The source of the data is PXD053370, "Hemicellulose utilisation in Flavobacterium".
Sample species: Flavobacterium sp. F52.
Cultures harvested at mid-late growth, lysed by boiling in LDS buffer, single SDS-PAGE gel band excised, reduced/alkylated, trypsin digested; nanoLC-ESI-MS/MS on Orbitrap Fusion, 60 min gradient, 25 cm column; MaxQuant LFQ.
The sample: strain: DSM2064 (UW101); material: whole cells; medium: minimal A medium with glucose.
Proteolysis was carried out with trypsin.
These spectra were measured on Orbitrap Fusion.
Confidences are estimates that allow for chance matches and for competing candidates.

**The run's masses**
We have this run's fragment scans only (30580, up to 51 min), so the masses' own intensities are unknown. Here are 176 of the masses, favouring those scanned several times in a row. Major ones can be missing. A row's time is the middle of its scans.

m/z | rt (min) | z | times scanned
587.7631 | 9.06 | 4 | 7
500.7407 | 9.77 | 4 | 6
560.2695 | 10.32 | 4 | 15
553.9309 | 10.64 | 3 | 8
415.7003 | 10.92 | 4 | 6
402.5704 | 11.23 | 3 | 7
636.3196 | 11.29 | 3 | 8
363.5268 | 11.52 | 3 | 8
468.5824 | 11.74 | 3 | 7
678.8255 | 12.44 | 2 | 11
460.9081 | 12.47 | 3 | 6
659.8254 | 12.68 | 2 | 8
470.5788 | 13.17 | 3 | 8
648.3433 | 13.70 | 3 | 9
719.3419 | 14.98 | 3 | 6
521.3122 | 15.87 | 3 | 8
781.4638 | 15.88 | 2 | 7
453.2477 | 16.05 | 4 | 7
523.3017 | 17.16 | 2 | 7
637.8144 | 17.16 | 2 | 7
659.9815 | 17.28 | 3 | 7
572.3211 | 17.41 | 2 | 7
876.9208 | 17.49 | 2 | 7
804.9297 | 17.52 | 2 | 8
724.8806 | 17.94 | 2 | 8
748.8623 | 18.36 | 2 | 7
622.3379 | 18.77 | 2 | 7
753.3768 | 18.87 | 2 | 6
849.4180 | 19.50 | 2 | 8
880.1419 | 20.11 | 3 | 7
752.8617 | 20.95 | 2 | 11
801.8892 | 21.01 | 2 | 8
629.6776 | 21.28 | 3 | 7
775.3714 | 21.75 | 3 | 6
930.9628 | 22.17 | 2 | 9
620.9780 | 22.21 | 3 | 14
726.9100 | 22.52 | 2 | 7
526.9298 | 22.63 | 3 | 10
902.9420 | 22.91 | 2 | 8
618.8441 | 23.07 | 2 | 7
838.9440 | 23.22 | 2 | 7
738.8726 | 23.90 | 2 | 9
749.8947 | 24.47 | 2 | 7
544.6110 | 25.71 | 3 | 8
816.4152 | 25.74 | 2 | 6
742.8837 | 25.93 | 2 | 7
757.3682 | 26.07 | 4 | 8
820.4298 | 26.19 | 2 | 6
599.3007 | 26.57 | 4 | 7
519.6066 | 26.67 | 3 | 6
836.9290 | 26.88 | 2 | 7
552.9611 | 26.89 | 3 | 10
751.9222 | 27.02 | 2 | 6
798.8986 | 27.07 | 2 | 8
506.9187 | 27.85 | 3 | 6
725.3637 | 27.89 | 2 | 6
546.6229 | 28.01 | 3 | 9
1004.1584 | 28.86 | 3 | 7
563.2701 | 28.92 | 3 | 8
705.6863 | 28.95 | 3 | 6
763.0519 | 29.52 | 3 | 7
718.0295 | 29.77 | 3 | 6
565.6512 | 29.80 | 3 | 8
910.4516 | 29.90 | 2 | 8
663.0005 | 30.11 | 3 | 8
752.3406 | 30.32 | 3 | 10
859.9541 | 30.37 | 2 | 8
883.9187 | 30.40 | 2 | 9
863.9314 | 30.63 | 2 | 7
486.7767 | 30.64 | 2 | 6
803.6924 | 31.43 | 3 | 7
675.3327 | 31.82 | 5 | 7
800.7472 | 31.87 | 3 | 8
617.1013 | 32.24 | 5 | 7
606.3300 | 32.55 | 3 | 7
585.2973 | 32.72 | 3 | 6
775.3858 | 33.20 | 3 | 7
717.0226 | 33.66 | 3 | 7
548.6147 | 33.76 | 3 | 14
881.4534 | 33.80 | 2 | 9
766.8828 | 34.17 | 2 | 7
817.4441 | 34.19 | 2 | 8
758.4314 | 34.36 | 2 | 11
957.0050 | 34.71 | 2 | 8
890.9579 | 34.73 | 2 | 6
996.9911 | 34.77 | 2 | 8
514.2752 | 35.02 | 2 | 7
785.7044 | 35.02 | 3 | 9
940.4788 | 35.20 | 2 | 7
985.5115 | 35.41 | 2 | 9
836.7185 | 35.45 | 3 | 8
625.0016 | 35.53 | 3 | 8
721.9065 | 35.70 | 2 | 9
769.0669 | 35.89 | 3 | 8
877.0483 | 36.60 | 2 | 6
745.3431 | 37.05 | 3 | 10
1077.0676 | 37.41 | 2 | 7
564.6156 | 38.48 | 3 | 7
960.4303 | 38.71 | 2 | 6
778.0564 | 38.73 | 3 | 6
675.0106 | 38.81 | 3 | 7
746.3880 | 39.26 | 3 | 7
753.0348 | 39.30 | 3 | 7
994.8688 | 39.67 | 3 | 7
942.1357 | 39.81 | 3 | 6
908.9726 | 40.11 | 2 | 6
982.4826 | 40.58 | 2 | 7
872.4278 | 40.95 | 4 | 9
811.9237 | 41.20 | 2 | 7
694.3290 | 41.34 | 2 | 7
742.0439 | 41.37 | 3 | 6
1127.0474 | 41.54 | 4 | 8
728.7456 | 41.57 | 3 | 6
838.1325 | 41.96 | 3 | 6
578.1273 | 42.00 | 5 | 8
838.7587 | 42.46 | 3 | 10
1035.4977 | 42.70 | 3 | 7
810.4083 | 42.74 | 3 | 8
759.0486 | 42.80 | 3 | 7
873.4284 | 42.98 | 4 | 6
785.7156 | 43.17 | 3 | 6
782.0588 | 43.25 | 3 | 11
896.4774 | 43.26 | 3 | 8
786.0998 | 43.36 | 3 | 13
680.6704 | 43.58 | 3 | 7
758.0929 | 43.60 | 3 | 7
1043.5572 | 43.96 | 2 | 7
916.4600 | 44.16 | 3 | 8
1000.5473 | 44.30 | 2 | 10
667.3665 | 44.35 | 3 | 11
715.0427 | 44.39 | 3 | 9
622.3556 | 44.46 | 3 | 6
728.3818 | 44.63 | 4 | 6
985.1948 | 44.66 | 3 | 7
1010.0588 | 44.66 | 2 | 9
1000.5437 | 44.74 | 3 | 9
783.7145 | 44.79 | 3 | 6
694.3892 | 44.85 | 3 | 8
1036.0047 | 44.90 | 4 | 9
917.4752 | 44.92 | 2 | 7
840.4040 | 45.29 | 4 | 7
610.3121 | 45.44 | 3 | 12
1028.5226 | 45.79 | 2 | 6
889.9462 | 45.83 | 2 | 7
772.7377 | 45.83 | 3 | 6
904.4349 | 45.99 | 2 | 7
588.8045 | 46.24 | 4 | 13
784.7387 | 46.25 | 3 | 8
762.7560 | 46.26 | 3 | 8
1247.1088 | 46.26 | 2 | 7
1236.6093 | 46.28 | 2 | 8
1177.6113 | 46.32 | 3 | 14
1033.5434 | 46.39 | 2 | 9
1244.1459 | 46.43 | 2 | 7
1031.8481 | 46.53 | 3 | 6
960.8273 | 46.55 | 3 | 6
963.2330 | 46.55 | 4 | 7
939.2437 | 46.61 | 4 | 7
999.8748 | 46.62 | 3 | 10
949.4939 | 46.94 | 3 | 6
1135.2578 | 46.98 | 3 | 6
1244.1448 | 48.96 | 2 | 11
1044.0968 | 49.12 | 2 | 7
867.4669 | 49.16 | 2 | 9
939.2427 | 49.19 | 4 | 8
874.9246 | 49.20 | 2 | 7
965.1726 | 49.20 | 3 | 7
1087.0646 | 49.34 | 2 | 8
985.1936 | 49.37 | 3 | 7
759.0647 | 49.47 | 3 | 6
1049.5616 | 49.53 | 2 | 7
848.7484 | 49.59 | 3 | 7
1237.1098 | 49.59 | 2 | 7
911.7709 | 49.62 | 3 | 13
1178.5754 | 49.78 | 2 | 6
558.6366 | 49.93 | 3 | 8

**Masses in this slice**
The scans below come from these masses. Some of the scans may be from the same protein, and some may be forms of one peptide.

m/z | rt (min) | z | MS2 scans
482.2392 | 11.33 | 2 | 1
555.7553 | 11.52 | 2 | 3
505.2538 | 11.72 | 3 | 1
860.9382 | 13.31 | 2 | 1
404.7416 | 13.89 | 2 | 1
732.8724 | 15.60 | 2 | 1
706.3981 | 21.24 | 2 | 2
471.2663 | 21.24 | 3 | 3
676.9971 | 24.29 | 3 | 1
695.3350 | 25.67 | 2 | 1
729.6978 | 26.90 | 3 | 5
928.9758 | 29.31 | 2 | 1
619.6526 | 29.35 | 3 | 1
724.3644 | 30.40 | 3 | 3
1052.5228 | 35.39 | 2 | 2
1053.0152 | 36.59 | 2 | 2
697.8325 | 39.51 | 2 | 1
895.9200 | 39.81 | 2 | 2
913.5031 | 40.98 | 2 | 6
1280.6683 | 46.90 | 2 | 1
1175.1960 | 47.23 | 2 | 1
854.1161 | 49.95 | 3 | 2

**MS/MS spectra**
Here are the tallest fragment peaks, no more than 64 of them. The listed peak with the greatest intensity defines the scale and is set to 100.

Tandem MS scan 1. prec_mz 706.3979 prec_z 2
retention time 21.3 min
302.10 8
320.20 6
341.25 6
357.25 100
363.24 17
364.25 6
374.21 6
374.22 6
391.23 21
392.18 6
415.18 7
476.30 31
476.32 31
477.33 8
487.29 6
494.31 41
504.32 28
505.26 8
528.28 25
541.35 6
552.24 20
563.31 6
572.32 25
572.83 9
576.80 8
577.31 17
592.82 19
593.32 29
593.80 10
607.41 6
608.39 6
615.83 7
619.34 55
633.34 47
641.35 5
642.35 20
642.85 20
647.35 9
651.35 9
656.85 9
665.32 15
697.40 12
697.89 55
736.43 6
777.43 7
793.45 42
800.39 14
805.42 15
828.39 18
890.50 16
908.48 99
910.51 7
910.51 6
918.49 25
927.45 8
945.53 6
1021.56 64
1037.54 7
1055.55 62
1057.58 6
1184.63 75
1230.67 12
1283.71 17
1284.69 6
Putative peptide: KVYIDGEIHPIK
Assignment confidence: high, 99%
Source protein: Phosphomethylpyrimidine synthase (thiC, A0ABY0L5B1, Flavobacterium anhuiense)
Explained peaks:
y3+: 357.25
y4+: 494.31
y6+: 736.43
y7+: 793.45
y8+: 908.48
y9+: 1021.56
y10+: 1184.63
y10++: 592.82
y11+: 1283.71
y11++: 642.35
b3+: 391.23
b4+: 504.32
b5+: 619.34
b7+: 805.42
b8+: 918.49
b9+: 1055.55
b9++: 528.28
b10++: 576.80
b11++: 633.34
b3-NH3+: 374.21
b4-NH3+: 487.29
b9-H2O+: 1037.54
a3+: 363.24
a4+: 476.32
a8+: 890.50
precursor-H2O++: 697.40
precursor-NH3++: 697.89
internal YID: 392.18
internal IDGE: 415.18
y11++ isotope: 642.85

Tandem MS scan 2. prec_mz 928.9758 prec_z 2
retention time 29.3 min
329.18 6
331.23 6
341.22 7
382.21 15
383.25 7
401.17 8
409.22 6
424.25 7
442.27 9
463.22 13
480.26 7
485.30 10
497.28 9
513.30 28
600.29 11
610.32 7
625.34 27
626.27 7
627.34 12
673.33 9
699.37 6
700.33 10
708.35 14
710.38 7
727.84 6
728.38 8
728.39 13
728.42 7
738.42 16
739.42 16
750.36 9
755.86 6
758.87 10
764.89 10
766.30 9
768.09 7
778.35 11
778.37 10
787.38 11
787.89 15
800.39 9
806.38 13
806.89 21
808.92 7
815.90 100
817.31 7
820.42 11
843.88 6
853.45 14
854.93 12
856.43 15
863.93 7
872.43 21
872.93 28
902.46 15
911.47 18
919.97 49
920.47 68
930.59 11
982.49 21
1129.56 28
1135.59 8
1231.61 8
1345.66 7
Putative peptide: IIGGTANTFEDIQNHVK
Assignment confidence: high, 99%
Explained peaks:
y3+: 383.25
y4+: 497.28
y5+: 625.34
y6+: 738.42
y7+: 853.45
y8+: 982.49
y9+: 1129.56
y12++: 708.35
y13++: 758.87
y14++: 787.38
y15++: 815.90
y16++: 872.43
b4+: 341.22
b5+: 442.27
b6+: 513.30
b7+: 627.34
b8+: 728.39
b15++: 806.38
y4-NH3+: 480.26
y13-NH3++: 750.36
y14-H2O++: 778.37
y15-H2O++: 806.89
y16-NH3++: 863.93
b5-H2O+: 424.25
b7-NH3+: 610.32
b8-H2O+: 710.38
a6+: 485.30
precursor-H2O++: 919.97
precursor-NH3++: 920.47
internal IGGT: 329.18
y16++ isotope: 872.93

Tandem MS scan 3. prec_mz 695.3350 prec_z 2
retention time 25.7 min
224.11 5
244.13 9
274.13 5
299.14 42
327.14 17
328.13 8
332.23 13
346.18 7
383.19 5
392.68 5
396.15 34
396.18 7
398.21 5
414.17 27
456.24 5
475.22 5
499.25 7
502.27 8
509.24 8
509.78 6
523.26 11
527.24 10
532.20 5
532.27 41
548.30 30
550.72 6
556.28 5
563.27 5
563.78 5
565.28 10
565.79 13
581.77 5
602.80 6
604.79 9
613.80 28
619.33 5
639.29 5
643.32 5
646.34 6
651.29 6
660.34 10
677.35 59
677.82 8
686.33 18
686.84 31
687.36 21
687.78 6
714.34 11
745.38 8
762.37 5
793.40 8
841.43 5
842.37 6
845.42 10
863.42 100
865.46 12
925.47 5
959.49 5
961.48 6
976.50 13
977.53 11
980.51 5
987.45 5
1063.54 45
Putative peptide: YYSIWETDKGK
Assignment confidence: high, 99%
Explained peaks:
y3+: 332.23
y5+: 548.30
y6+: 677.35
y7+: 863.42
y8+: 976.50
y9+: 1063.54
y9++: 532.27
y10++: 613.80
b2+: 327.14
b3+: 414.17
b4+: 527.24
b6+: 842.37
y7-H2O+: 845.42
y8-NH3+: 959.49
y9-H2O++: 523.26
y10-H2O++: 604.79
b3-H2O+: 396.15
b4-H2O+: 509.24
a2+: 299.14
a4+: 499.25
precursor-H2O++: 686.33
internal DK: 244.13
internal WETD: 532.20

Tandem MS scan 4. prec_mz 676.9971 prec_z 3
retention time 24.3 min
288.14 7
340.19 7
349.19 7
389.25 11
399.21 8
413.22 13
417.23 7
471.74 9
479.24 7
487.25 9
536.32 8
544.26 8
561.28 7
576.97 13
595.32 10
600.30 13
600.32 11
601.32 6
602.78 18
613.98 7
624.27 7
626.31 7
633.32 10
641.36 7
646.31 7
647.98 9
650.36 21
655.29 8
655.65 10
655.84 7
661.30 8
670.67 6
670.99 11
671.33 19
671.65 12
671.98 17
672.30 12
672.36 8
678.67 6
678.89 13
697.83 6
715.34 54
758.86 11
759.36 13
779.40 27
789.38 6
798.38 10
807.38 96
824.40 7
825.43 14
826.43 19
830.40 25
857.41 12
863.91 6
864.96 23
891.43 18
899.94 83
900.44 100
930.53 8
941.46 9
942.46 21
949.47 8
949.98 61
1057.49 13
Putative peptide: MVGKPSPQFDYENFKGGK
Assignment confidence: high, 99%
Explained peaks:
y4+: 389.25
y5+: 536.32
y6+: 650.36
y7+: 779.40
y8+: 942.46
y8++: 471.74
y9+: 1057.49
y10++: 602.78
y12++: 715.34
y13++: 758.86
y14++: 807.38
y16++: 899.94
y16+++: 600.30
y17++: 949.47
y17+++: 633.32
b3+: 288.14
b6+: 600.32
b7++: 349.19
b8+: 825.43
b8++: 413.22
b10++: 544.26
y14-H2O++: 798.38
y16-NH3++: 891.43
b7-H2O++: 340.19
precursor-H2O+++: 670.99
precursor-NH3+++: 671.33
internal PSPQFD: 672.30
y13++ isotope: 759.36
y16++ isotope: 900.44

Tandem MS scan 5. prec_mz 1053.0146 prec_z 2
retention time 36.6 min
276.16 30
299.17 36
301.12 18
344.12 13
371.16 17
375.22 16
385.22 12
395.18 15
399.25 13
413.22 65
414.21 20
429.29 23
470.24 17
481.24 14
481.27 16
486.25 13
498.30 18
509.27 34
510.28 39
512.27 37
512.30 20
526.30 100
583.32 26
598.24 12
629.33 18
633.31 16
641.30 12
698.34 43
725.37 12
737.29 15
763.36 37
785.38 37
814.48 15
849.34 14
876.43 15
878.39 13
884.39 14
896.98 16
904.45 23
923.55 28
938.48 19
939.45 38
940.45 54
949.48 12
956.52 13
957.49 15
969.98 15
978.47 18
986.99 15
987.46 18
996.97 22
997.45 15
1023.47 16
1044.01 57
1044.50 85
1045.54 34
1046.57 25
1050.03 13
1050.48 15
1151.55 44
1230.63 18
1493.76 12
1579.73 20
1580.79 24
Putative peptide: INANIGN[Deamidated]SAVTSSIEEEVEK
Assignment confidence: medium, 70%
Source protein: Phosphomethylpyrimidine synthase (thiC, A0ABY0L5B1, Flavobacterium anhuiense), if the peptide is right
Explained peaks:
y2+: 276.16
y3+: 375.22
y5+: 633.31
y15+: 1579.73
y18++: 939.45
b3+: 299.17
b4+: 413.22
b5+: 526.30
b6+: 583.32
b7+: 698.34
b8+: 785.38
y4-H2O+: 486.25
y19-H2O++: 987.46
b5-NH3+: 509.27
a4+: 385.22
a5+: 498.30
precursor-H2O++: 1044.01
precursor-NH3++: 1044.50

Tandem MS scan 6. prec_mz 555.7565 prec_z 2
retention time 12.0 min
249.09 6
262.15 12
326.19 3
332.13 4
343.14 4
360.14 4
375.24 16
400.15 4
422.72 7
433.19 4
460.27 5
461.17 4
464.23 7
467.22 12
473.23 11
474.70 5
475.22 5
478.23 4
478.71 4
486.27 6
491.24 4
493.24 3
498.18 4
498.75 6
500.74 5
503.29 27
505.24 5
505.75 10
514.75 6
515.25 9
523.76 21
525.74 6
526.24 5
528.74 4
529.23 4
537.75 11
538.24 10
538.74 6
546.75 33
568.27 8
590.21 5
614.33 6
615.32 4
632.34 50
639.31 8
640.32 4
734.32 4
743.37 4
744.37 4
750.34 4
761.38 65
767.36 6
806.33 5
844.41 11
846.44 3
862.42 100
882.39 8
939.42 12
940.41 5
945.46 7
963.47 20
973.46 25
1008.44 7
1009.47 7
Putative peptide: M[Oxidation]TTEEQISR
Assignment confidence: high, 99%
Source protein: Phosphomethylpyrimidine synthase (thiC, A0ABY0L5B1, Flavobacterium anhuiense)
Explained peaks:
y3+: 375.24
y4+: 503.29
y5+: 632.34
y6+: 761.38
y7+: 862.42
y8+: 963.47
b2+: 249.09
y4-NH3+: 486.27
y5-H2O+: 614.33
y6-H2O+: 743.37
y7-H2O+: 844.41
y7-H2O++: 422.72
y8-H2O+: 945.46
y8-H2O++: 473.23
b3-H2O+: 332.13
b4-H2O+: 461.17
b5-H2O+: 590.21
precursor-CH4SO++: 523.76
precursor-H2O++: 546.75
internal TEE: 360.14

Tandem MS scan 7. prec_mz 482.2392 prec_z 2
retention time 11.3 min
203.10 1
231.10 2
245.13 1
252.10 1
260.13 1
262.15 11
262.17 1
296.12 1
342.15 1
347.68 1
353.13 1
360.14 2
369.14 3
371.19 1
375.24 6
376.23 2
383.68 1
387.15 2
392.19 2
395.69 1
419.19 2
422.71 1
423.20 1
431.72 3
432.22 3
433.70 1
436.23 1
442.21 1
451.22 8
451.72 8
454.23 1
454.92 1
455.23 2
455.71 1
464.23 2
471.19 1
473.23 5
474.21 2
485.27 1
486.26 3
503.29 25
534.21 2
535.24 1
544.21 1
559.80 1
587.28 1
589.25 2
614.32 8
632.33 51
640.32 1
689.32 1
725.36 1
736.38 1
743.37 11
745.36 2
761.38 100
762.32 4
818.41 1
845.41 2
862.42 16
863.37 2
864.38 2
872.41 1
Compared with scan 6, this peptide measures about 147.03 Da lighter. Recurring here: scan 6's y3+, y4+, y5+, y6+ and y7+.
Putative peptide: TTEEQISR
Assignment confidence: high, 99%
Source protein: Phosphomethylpyrimidine synthase (thiC, A0ABY0L5B1, Flavobacterium anhuiense)
Explained peaks:
y2+: 262.15
y3+: 375.24
y4+: 503.29
y5+: 632.33
y6+: 761.38
y7+: 862.42
y7++: 431.72
b2+: 203.10
b5+: 589.25
y4-H2O+: 485.27
y4-NH3+: 486.26
y5-H2O+: 614.32
y6-H2O+: 743.37
y7-NH3+: 845.41
y7-H2O++: 422.71
y7-NH3++: 423.20
precursor-H2O++: 473.23
internal TEE: 360.14
internal EEQ-H2O: 369.14
internal EQI: 371.19
internal EEQ: 387.15
y7++ isotope: 432.22

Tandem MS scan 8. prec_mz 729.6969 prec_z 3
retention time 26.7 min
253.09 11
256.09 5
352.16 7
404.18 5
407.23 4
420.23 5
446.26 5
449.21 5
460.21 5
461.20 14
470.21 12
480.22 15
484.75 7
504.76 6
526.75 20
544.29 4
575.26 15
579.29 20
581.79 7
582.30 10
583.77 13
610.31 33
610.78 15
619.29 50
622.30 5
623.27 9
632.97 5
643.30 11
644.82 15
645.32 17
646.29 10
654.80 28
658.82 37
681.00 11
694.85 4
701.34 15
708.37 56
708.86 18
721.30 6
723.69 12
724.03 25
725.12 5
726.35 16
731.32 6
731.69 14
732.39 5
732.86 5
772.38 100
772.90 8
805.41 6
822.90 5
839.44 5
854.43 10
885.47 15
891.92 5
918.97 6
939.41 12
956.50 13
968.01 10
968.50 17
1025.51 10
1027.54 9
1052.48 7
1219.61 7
Putative peptide: HDVQVFIEGPGHVPMHM[Oxidation]IK
Assignment confidence: high, 98%
Source protein: Phosphomethylpyrimidine synthase (thiC, A0ABY0L5B1, Flavobacterium anhuiense)
Explained peaks:
y3+: 407.23
y4+: 544.29
y6+: 772.38
y8++: 504.76
y10++: 581.79
y11+: 1219.61
y11++: 610.31
y15++: 854.43
y17++: 968.01
b2+: 253.09
b3+: 352.16
b4+: 480.22
b5+: 579.29
b6+: 726.35
b7+: 839.44
b7++: 420.23
b8+: 968.50
b8++: 484.75
b9+: 1025.51
b12++: 658.82
b13++: 708.37
precursor-H2O+++: 723.69
precursor-NH3+++: 724.03

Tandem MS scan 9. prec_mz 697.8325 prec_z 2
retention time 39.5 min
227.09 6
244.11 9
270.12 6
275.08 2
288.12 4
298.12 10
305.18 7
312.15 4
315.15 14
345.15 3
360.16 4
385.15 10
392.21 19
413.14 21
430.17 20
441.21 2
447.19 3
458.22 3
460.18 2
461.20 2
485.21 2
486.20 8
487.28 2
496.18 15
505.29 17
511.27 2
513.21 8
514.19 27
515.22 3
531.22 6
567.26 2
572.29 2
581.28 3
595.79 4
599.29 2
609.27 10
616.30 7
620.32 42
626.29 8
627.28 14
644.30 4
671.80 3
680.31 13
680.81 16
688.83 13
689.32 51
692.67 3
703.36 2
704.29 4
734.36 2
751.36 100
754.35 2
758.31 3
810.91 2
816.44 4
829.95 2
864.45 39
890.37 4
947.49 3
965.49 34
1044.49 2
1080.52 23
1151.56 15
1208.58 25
Putative peptide: WGADTIMDLSTGK
Assignment confidence: high, 99%
Source protein: Phosphomethylpyrimidine synthase (thiC, A0ABY0L5B1, Flavobacterium anhuiense)
Explained peaks:
y3+: 305.18
y4+: 392.21
y5+: 505.29
y6+: 620.32
y7+: 751.36
y8+: 864.45
y9+: 965.49
y10+: 1080.52
y11+: 1151.56
y12+: 1208.58
b2+: 244.11
b3+: 315.15
b4+: 430.17
b5+: 531.22
b6+: 644.30
b8+: 890.37
y5-H2O+: 487.28
y9-H2O+: 947.49
y12-H2O++: 595.79
b5-H2O+: 513.21
b6-H2O+: 626.29
a6+: 616.30
precursor-H2O++: 688.83
precursor-NH3++: 689.32
internal ADT: 288.12
internal IMD: 360.16
internal MDLS: 447.19
internal DTIM: 461.20

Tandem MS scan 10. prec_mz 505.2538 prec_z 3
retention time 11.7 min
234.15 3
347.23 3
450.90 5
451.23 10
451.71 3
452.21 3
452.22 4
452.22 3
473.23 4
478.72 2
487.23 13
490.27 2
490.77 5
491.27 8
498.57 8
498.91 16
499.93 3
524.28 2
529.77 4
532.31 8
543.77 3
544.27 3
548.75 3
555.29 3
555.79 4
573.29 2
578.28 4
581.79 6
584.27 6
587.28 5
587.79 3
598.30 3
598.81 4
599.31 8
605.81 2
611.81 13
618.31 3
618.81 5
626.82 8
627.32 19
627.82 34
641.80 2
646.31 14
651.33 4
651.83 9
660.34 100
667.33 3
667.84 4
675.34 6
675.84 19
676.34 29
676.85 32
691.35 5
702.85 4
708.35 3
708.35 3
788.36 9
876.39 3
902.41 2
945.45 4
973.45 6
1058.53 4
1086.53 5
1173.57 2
Putative peptide: GHPGAQYRDNALSK
Assignment confidence: fairly high, 90%
Source protein: Phosphomethylpyrimidine synthase (thiC, A0ABY0L5B1, Flavobacterium anhuiense)
Explained peaks:
y2+: 234.15
y3+: 347.23
y5+: 532.31
y11++: 611.81
y12++: 660.34
b10++: 548.75
b11++: 584.27
y12-H2O++: 651.33
y12-NH3++: 651.83

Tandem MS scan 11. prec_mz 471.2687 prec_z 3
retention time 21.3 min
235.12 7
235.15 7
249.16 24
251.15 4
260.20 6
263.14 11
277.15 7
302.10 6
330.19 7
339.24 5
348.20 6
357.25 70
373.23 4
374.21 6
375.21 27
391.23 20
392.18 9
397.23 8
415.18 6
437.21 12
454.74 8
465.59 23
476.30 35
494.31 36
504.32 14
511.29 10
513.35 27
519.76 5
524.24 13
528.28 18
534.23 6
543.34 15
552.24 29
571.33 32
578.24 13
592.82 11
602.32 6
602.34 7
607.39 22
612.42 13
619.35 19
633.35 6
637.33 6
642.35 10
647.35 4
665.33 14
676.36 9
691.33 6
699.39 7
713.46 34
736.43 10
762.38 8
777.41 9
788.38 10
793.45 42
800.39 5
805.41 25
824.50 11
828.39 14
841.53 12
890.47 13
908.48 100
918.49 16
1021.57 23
The same neutral mass as scan 1, in a different charge state and at about the same time. Shared peaks include that scan's y3+, y4+, y6+, y7+, y8+, y9+, y10++ and y11++.
Putative peptide: KVYIDGEIHPIK
Assignment confidence: high, 99%
Source protein: Phosphomethylpyrimidine synthase (thiC, A0ABY0L5B1, Flavobacterium anhuiense)
Explained peaks:
y2+: 260.20
y3+: 357.25
y4+: 494.31
y5+: 607.39
y6+: 736.43
y7+: 793.45
y7++: 397.23
y8+: 908.48
y8++: 454.74
y9+: 1021.57
y9++: 511.29
y10++: 592.82
y11++: 642.35
b3+: 391.23
b4+: 504.32
b5+: 619.35
b6+: 676.36
b7+: 805.41
b8+: 918.49
b9++: 528.28
y3-H2O+: 339.24
y4-H2O+: 476.30
y8-H2O+: 890.47
b3-H2O+: 373.23
b3-NH3+: 374.21
b5-NH3+: 602.32
b7-NH3+: 788.38
b9-NH3++: 519.76
a7+: 777.41
precursor-NH3+++: 465.59
internal HP: 235.12
internal IH: 251.15
internal VY: 263.14
internal YI: 277.15
internal DGE: 302.10
internal IHP: 348.20
internal YID: 392.18
internal IDGE: 415.18
internal GEIH: 437.21
Probable co-eluting peptide: ARFPVQTVIRPK [z=3] - b3+ 375.21, y4+ 513.35, b5+ 571.33, y5+ 612.42, b6+ 699.39, y6+ 713.46, y7+ 841.53

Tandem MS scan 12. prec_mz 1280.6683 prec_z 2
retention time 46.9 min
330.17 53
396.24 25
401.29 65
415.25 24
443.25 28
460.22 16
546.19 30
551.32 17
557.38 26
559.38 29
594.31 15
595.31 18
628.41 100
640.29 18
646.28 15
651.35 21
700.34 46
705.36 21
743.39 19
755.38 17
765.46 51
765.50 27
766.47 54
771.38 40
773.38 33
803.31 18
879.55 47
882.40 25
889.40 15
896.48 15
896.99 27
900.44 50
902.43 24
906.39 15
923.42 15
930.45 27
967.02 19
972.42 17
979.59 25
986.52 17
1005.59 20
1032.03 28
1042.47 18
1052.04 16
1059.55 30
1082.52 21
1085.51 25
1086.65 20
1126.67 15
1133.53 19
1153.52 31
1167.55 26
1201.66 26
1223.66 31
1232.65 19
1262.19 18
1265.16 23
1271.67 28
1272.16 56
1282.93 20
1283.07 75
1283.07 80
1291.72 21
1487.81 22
Putative peptide: DTLIEQAEQGVSYFTIHAGVLLR
Assignment confidence: high, 99%
Source protein: Phosphomethylpyrimidine synthase (thiC, A0ABY0L5B1, Flavobacterium anhuiense)
Explained peaks:
y3+: 401.29
y5+: 557.38
y6+: 628.41
y7+: 765.46
y9+: 979.59
y10+: 1126.67
y19++: 1059.55
b3+: 330.17
b4+: 443.25
b6+: 700.34
b7+: 771.38
b8+: 900.44
b10+: 1085.51
y18-NH3++: 986.52
b8-H2O+: 882.40
b11-NH3+: 1167.55
a7+: 743.39
precursor-H2O++: 1271.67
precursor-NH3++: 1272.16

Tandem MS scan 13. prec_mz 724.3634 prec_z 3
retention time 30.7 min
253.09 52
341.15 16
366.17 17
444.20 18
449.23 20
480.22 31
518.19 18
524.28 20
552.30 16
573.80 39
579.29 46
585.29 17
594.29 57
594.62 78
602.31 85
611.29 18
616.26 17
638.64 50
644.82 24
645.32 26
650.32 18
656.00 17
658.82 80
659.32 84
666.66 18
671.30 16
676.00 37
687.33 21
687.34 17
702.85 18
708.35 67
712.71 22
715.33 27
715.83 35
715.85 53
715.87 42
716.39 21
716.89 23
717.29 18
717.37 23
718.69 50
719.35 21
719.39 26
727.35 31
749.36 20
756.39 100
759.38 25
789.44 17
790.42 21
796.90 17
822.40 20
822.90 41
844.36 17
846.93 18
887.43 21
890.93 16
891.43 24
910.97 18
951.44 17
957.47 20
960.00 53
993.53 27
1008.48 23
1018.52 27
Relative to scan 8, the neutral mass is about 16.00 Da lighter. Shared peaks include scan 8's b2+, b4+, b5+, b12++ and b13++. Moved by the same mass, divided by the ion's charge: scan 8's y6+ to 756.39, y10++ to 573.80, y11++ to 602.31, y17++ to 960.00.
Putative peptide: HDVQVFIEGPGHVPMHMIK
Assignment confidence: high, 98%
Source protein: Phosphomethylpyrimidine synthase (thiC, A0ABY0L5B1, Flavobacterium anhuiense)
Explained peaks:
y6+: 756.39
y10++: 573.80
y11++: 602.31
y14++: 796.90
y17++: 960.00
b2+: 253.09
b4+: 480.22
b5+: 579.29
b12++: 658.82
b13++: 708.35
b15++: 822.40
b16++: 890.93
b8-NH3+: 951.44
b9-NH3+: 1008.48
b12-NH3++: 650.32
precursor-NH3+++: 718.69
b12++ isotope: 659.32
b16++ isotope: 891.43

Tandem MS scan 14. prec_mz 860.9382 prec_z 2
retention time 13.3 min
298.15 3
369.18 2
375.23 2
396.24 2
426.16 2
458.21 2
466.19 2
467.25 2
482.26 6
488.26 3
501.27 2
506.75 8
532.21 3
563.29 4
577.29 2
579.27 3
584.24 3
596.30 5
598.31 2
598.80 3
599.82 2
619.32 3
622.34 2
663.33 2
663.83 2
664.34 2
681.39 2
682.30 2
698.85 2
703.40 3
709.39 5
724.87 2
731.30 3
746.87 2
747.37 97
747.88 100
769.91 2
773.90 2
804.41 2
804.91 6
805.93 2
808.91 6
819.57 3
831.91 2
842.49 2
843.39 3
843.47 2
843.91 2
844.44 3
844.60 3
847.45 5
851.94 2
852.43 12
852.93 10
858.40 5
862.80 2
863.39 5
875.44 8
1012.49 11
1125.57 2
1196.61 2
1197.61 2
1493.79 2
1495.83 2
Putative peptide: NIPAEAIHGDKSQNAR
Assignment confidence: high, 99%
Explained peaks:
y4+: 488.26
y8+: 875.44
y9+: 1012.49
y9++: 506.75
y10+: 1125.57
y10++: 563.29
y11+: 1196.61
y11++: 598.80
y12++: 663.33
y13++: 698.85
y14++: 747.37
b6+: 596.30
b7+: 709.39
y8-NH3+: 858.40
b6-NH3+: 579.27
a7+: 681.39
precursor-H2O++: 851.94
precursor-NH3++: 852.43
internal PAEAI: 482.26
internal PAEAIH: 619.32
y12++ isotope: 663.83
y14++ isotope: 747.88
y11+ isotope: 1197.61

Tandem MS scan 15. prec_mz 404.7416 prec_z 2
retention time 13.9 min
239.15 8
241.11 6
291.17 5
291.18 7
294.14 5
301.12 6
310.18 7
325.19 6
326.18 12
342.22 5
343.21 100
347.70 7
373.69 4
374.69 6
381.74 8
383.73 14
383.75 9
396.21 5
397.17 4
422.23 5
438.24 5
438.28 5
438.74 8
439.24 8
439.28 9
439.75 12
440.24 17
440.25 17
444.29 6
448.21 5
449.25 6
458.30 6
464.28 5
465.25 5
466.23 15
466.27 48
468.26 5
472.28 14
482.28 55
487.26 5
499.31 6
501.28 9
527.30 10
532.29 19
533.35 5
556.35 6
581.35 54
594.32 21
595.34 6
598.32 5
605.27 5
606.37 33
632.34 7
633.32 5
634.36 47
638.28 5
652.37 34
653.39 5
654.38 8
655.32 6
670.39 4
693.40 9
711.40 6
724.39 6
Putative peptide: NIVGIHR
Assignment confidence: medium, 80%
Source protein: Beta-mannosidase (NU08_4194, A0A444VT64, Flavobacterium anhuiense), if the peptide is right
Explained peaks:
y4+: 482.28
y5+: 581.35
y5++: 291.18
b6+: 634.36
y4-NH3+: 465.25
b3-NH3+: 310.18
a6+: 606.37

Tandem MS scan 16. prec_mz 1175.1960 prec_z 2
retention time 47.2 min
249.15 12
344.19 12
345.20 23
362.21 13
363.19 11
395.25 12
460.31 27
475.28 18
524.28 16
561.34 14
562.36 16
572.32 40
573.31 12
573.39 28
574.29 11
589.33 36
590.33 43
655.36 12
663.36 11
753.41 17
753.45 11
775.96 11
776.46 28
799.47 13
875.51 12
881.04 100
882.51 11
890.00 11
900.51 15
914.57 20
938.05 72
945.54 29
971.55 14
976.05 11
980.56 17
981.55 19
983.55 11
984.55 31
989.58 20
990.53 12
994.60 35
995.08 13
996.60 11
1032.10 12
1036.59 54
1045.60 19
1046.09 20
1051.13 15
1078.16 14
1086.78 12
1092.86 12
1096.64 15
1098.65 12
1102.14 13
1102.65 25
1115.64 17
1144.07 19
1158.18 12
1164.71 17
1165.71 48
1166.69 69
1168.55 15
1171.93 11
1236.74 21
Putative peptide: FTILNPLTTIAHINNILSIIK
Assignment confidence: high, 99%
Explained peaks:
y4+: 460.31
y5+: 573.39
y8+: 914.57
y10+: 1164.71
y14++: 775.96
y16++: 881.04
y17++: 938.05
y18++: 994.60
y19++: 1051.13
b3+: 362.21
b4+: 475.28
b5+: 589.33
b7+: 799.47
b8+: 900.51
b17++: 945.54
b19++: 1045.60
b20++: 1102.14
b3-H2O+: 344.19
b8-H2O+: 882.51
b9-H2O+: 983.55
b9-NH3+: 984.55
b10-H2O+: 1096.64
b18-NH3++: 980.56
b19-H2O++: 1036.59
a5+: 561.34
precursor-NH3++: 1166.69
b20++ isotope: 1102.65

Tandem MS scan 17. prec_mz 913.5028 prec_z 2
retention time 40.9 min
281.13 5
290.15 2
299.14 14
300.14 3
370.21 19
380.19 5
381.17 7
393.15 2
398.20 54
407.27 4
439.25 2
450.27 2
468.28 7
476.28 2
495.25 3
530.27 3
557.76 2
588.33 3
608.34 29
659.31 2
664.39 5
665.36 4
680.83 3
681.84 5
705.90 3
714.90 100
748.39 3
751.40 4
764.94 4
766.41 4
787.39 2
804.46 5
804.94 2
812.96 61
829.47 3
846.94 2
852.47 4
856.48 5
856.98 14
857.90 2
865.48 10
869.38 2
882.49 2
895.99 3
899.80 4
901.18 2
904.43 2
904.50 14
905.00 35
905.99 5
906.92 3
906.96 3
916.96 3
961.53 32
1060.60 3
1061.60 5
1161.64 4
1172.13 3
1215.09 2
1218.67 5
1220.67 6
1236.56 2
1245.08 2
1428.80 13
Putative peptide: NSPVPIGTVPIYQALEK
Assignment confidence: high, 99%
Source protein: Phosphomethylpyrimidine synthase (thiC, A0ABY0L5B1, Flavobacterium anhuiense)
Explained peaks:
y5+: 588.33
y6+: 751.40
y8+: 961.53
y9+: 1060.60
y10+: 1161.64
y11+: 1218.67
y13+: 1428.80
y13++: 714.90
y15++: 812.96
y16++: 856.48
b3+: 299.14
b4+: 398.20
b5+: 495.25
b6+: 608.34
b7+: 665.36
b8+: 766.41
b9+: 865.48
y13-H2O++: 705.90
b3-H2O+: 281.13
b4-H2O+: 380.19
b4-NH3+: 381.17
b8-H2O+: 748.39
b12-H2O+: 1220.67
precursor-H2O++: 904.50
precursor-NH3++: 905.00
internal PVPI: 407.27

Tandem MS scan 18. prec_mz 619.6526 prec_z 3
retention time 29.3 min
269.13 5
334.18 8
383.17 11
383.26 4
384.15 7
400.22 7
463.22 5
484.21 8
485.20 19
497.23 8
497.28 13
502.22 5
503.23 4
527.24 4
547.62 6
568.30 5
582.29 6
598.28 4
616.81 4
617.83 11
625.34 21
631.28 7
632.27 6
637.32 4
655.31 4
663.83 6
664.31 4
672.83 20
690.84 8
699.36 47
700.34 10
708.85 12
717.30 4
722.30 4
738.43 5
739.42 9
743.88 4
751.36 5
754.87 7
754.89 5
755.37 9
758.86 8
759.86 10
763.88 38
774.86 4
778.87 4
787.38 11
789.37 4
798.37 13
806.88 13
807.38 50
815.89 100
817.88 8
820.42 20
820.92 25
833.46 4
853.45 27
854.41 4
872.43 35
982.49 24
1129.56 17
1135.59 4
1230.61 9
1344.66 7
Same neutral mass as scan 2, in a different charge state and at about the same time. Recurring here: that scan's y6+, y7+, y8+, y9+, y13++, y14++, y15++ and y16++.
Putative peptide: IIGGTANTFEDIQNHVK
Assignment confidence: high, 99%
Explained peaks:
y4+: 497.28
y5+: 625.34
y6+: 738.43
y7+: 853.45
y8+: 982.49
y9+: 1129.56
y10+: 1230.61
y11+: 1344.66
y11++: 672.83
y13++: 758.86
y14++: 787.38
y15++: 815.89
y16++: 872.43
y11-H2O++: 663.83
y11-NH3++: 664.31
y14-NH3++: 778.87
y15-H2O++: 806.88
y15-NH3++: 807.38

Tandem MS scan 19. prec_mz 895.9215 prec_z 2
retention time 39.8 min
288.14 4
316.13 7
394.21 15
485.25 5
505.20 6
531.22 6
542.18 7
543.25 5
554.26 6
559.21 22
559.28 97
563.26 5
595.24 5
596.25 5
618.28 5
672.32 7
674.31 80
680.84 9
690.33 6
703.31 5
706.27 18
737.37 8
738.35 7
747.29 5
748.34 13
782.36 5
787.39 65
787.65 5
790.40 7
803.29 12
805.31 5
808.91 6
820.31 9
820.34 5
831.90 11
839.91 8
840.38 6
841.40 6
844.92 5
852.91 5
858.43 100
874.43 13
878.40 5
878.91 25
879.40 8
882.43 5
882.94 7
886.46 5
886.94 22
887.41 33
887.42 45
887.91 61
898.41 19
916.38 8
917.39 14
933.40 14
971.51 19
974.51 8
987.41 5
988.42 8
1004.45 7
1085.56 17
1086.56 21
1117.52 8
Putative peptide: WEDQFNLALDPDTAR
Assignment confidence: high, 99%
Source protein: Phosphomethylpyrimidine synthase (thiC, A0ABY0L5B1, Flavobacterium anhuiense)
Explained peaks:
y5+: 559.28
y6+: 674.31
y7+: 787.39
y8+: 858.43
y9+: 971.51
y10+: 1085.56
y12++: 680.84
y13++: 738.35
b2+: 316.13
b4+: 559.21
b5+: 706.27
b6+: 820.31
b7+: 933.40
b8+: 1004.45
b9+: 1117.52
y8-NH3+: 841.40
b4-NH3+: 542.18
b6-NH3+: 803.29
b7-NH3+: 916.38
b8-NH3+: 987.41
a2+: 288.14
a4+: 531.22
precursor-NH3++: 887.41
internal DQFN: 505.20
precursor-NH3++ isotope: 887.91
y10+ isotope: 1086.56

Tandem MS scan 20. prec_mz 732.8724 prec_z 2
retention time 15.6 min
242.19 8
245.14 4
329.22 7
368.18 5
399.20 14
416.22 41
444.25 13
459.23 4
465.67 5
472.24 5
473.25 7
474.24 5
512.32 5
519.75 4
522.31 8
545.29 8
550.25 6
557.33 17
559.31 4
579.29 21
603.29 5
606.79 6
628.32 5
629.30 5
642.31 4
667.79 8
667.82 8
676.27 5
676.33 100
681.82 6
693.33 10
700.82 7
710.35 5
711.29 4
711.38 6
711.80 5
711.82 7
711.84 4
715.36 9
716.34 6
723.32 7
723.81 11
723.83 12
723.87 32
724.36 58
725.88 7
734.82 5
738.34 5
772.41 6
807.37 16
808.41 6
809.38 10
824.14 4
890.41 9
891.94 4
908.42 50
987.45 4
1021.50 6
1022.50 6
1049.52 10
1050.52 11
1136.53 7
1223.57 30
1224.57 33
Putative peptide: IKSDITNNYPGSR
Assignment confidence: high, 99%
Explained peaks:
y4+: 416.22
y5+: 579.29
y6+: 693.33
y7+: 807.37
y8+: 908.42
y9+: 1021.50
y10+: 1136.53
y11+: 1223.57
y12++: 676.33
b3+: 329.22
b4+: 444.25
b5+: 557.33
b7+: 772.41
b9+: 1049.52
y4-NH3+: 399.20
y8-H2O+: 890.41
y12-NH3++: 667.82
precursor-H2O++: 723.87
precursor-NH3++: 724.36
y9+ isotope: 1022.50
b9+ isotope: 1050.52
y11+ isotope: 1224.57

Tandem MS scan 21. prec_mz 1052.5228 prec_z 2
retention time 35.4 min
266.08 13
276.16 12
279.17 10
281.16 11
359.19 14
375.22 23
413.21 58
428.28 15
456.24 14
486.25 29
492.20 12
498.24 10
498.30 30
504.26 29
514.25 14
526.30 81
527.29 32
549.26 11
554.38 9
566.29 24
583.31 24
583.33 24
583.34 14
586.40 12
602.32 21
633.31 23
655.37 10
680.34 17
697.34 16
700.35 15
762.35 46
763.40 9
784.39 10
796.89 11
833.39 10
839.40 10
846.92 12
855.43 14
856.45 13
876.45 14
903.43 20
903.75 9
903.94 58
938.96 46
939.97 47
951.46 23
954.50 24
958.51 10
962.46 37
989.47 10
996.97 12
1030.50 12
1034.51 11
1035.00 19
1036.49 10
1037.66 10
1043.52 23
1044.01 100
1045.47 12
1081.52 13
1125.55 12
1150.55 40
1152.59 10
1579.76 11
Putative peptide: INANIGNSAVTSSIEEEVEK
Assignment confidence: high, 99%
Source protein: Phosphomethylpyrimidine synthase (thiC, A0ABY0L5B1, Flavobacterium anhuiense)
Explained peaks:
y2+: 276.16
y3+: 375.22
y4+: 504.26
y5+: 633.31
y6+: 762.35
y8+: 962.46
y10+: 1150.55
y17++: 903.43
y18++: 938.96
b4+: 413.21
b5+: 526.30
b8+: 784.39
b9+: 855.43
b10+: 954.50
y4-H2O+: 486.25
b3-H2O+: 281.16
b6-NH3+: 566.29
b7-NH3+: 680.34
b12-NH3+: 1125.55
a5+: 498.30
precursor-H2O++: 1043.52
precursor-NH3++: 1044.01

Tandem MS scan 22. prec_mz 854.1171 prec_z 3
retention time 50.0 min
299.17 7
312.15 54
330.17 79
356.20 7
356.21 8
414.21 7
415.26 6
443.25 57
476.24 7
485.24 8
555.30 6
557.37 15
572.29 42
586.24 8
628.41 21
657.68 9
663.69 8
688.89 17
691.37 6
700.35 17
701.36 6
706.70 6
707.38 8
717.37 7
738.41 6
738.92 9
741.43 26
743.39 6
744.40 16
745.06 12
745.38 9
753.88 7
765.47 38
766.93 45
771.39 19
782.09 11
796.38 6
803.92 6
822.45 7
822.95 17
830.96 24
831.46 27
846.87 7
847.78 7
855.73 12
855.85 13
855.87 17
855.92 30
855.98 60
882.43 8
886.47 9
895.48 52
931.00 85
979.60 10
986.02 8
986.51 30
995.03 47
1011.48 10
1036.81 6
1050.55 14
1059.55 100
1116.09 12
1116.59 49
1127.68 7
Same neutral mass as scan 12, in a different charge state, but 3 min later. The peaks in common include scan 12's b4+, b6+, b7+, y5+, y6+, y7+, y9+ and y19++.
Putative peptide: DTLIEQAEQGVSYFTIHAGVLLR
Assignment confidence: high, 99%
Source protein: Phosphomethylpyrimidine synthase (thiC, A0ABY0L5B1, Flavobacterium anhuiense)
Explained peaks:
y5+: 557.37
y6+: 628.41
y7+: 765.47
y9+: 979.60
y12++: 688.89
y13++: 738.41
y14++: 766.93
y15++: 830.96
y16++: 895.48
y17++: 931.00
y18++: 995.03
y19++: 1059.55
y20++: 1116.09
y20+++: 744.40
y21+++: 782.09
b3+: 330.17
b4+: 443.25
b5+: 572.29
b6+: 700.35
b7+: 771.39
y15-NH3++: 822.45
y16-H2O++: 886.47
y18-H2O++: 986.02
y18-NH3++: 986.51
y19-H2O++: 1050.55
b3-H2O+: 312.15
a4+: 415.26
a7+: 743.39
y13++ isotope: 738.92
y15++ isotope: 831.46

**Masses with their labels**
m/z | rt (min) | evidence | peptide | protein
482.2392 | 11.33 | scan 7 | TTEEQISR | thiC
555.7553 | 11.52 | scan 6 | M[Oxidation]TTEEQISR | thiC
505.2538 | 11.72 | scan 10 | GHPGAQYRDNALSK | thiC
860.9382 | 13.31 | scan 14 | NIPAEAIHGDKSQNAR | -
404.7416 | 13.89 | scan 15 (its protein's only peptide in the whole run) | NIVGIHR (uncertain) | Beta-mannosidase (A0A444VT64), if the peptide is right (rests on one peptide)
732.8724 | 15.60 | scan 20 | IKSDITNNYPGSR | -
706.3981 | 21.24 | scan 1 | KVYIDGEIHPIK | thiC
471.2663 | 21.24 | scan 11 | KVYIDGEIHPIK | thiC
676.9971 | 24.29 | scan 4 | MVGKPSPQFDYENFKGGK | -
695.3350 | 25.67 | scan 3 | YYSIWETDKGK | -
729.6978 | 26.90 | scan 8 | HDVQVFIEGPGHVPMHM[Oxidation]IK | thiC
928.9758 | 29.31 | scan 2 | IIGGTANTFEDIQNHVK | -
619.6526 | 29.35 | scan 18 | IIGGTANTFEDIQNHVK | -
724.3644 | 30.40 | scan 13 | HDVQVFIEGPGHVPMHMIK | thiC
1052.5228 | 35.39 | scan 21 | INANIGNSAVTSSIEEEVEK | thiC
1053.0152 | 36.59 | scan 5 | INANIGN[Deamidated]SAVTSSIEEEVEK (uncertain) | thiC, if the peptide is right
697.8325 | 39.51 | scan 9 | WGADTIMDLSTGK | thiC
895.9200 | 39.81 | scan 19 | WEDQFNLALDPDTAR | thiC
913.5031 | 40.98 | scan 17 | NSPVPIGTVPIYQALEK | thiC
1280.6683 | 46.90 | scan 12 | DTLIEQAEQGVSYFTIHAGVLLR | thiC
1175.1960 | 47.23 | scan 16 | FTILNPLTTIAHINNILSIIK | -
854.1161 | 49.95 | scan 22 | DTLIEQAEQGVSYFTIHAGVLLR | thiC

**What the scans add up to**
- Scans 1, 6, 7, 8, 9, 10, 11, 12, 13, 17, 19, 21 and 22: 10 peptides of Phosphomethylpyrimidine synthase (thiC, A0ABY0L5B1, Flavobacterium anhuiense). These scans cover residues 1-9, 17-28, 220-239, 246-258, 270-286, 301-323, 410-428, 513-526 and 533-547 of its 607 residues. Scan 5 may belong here too.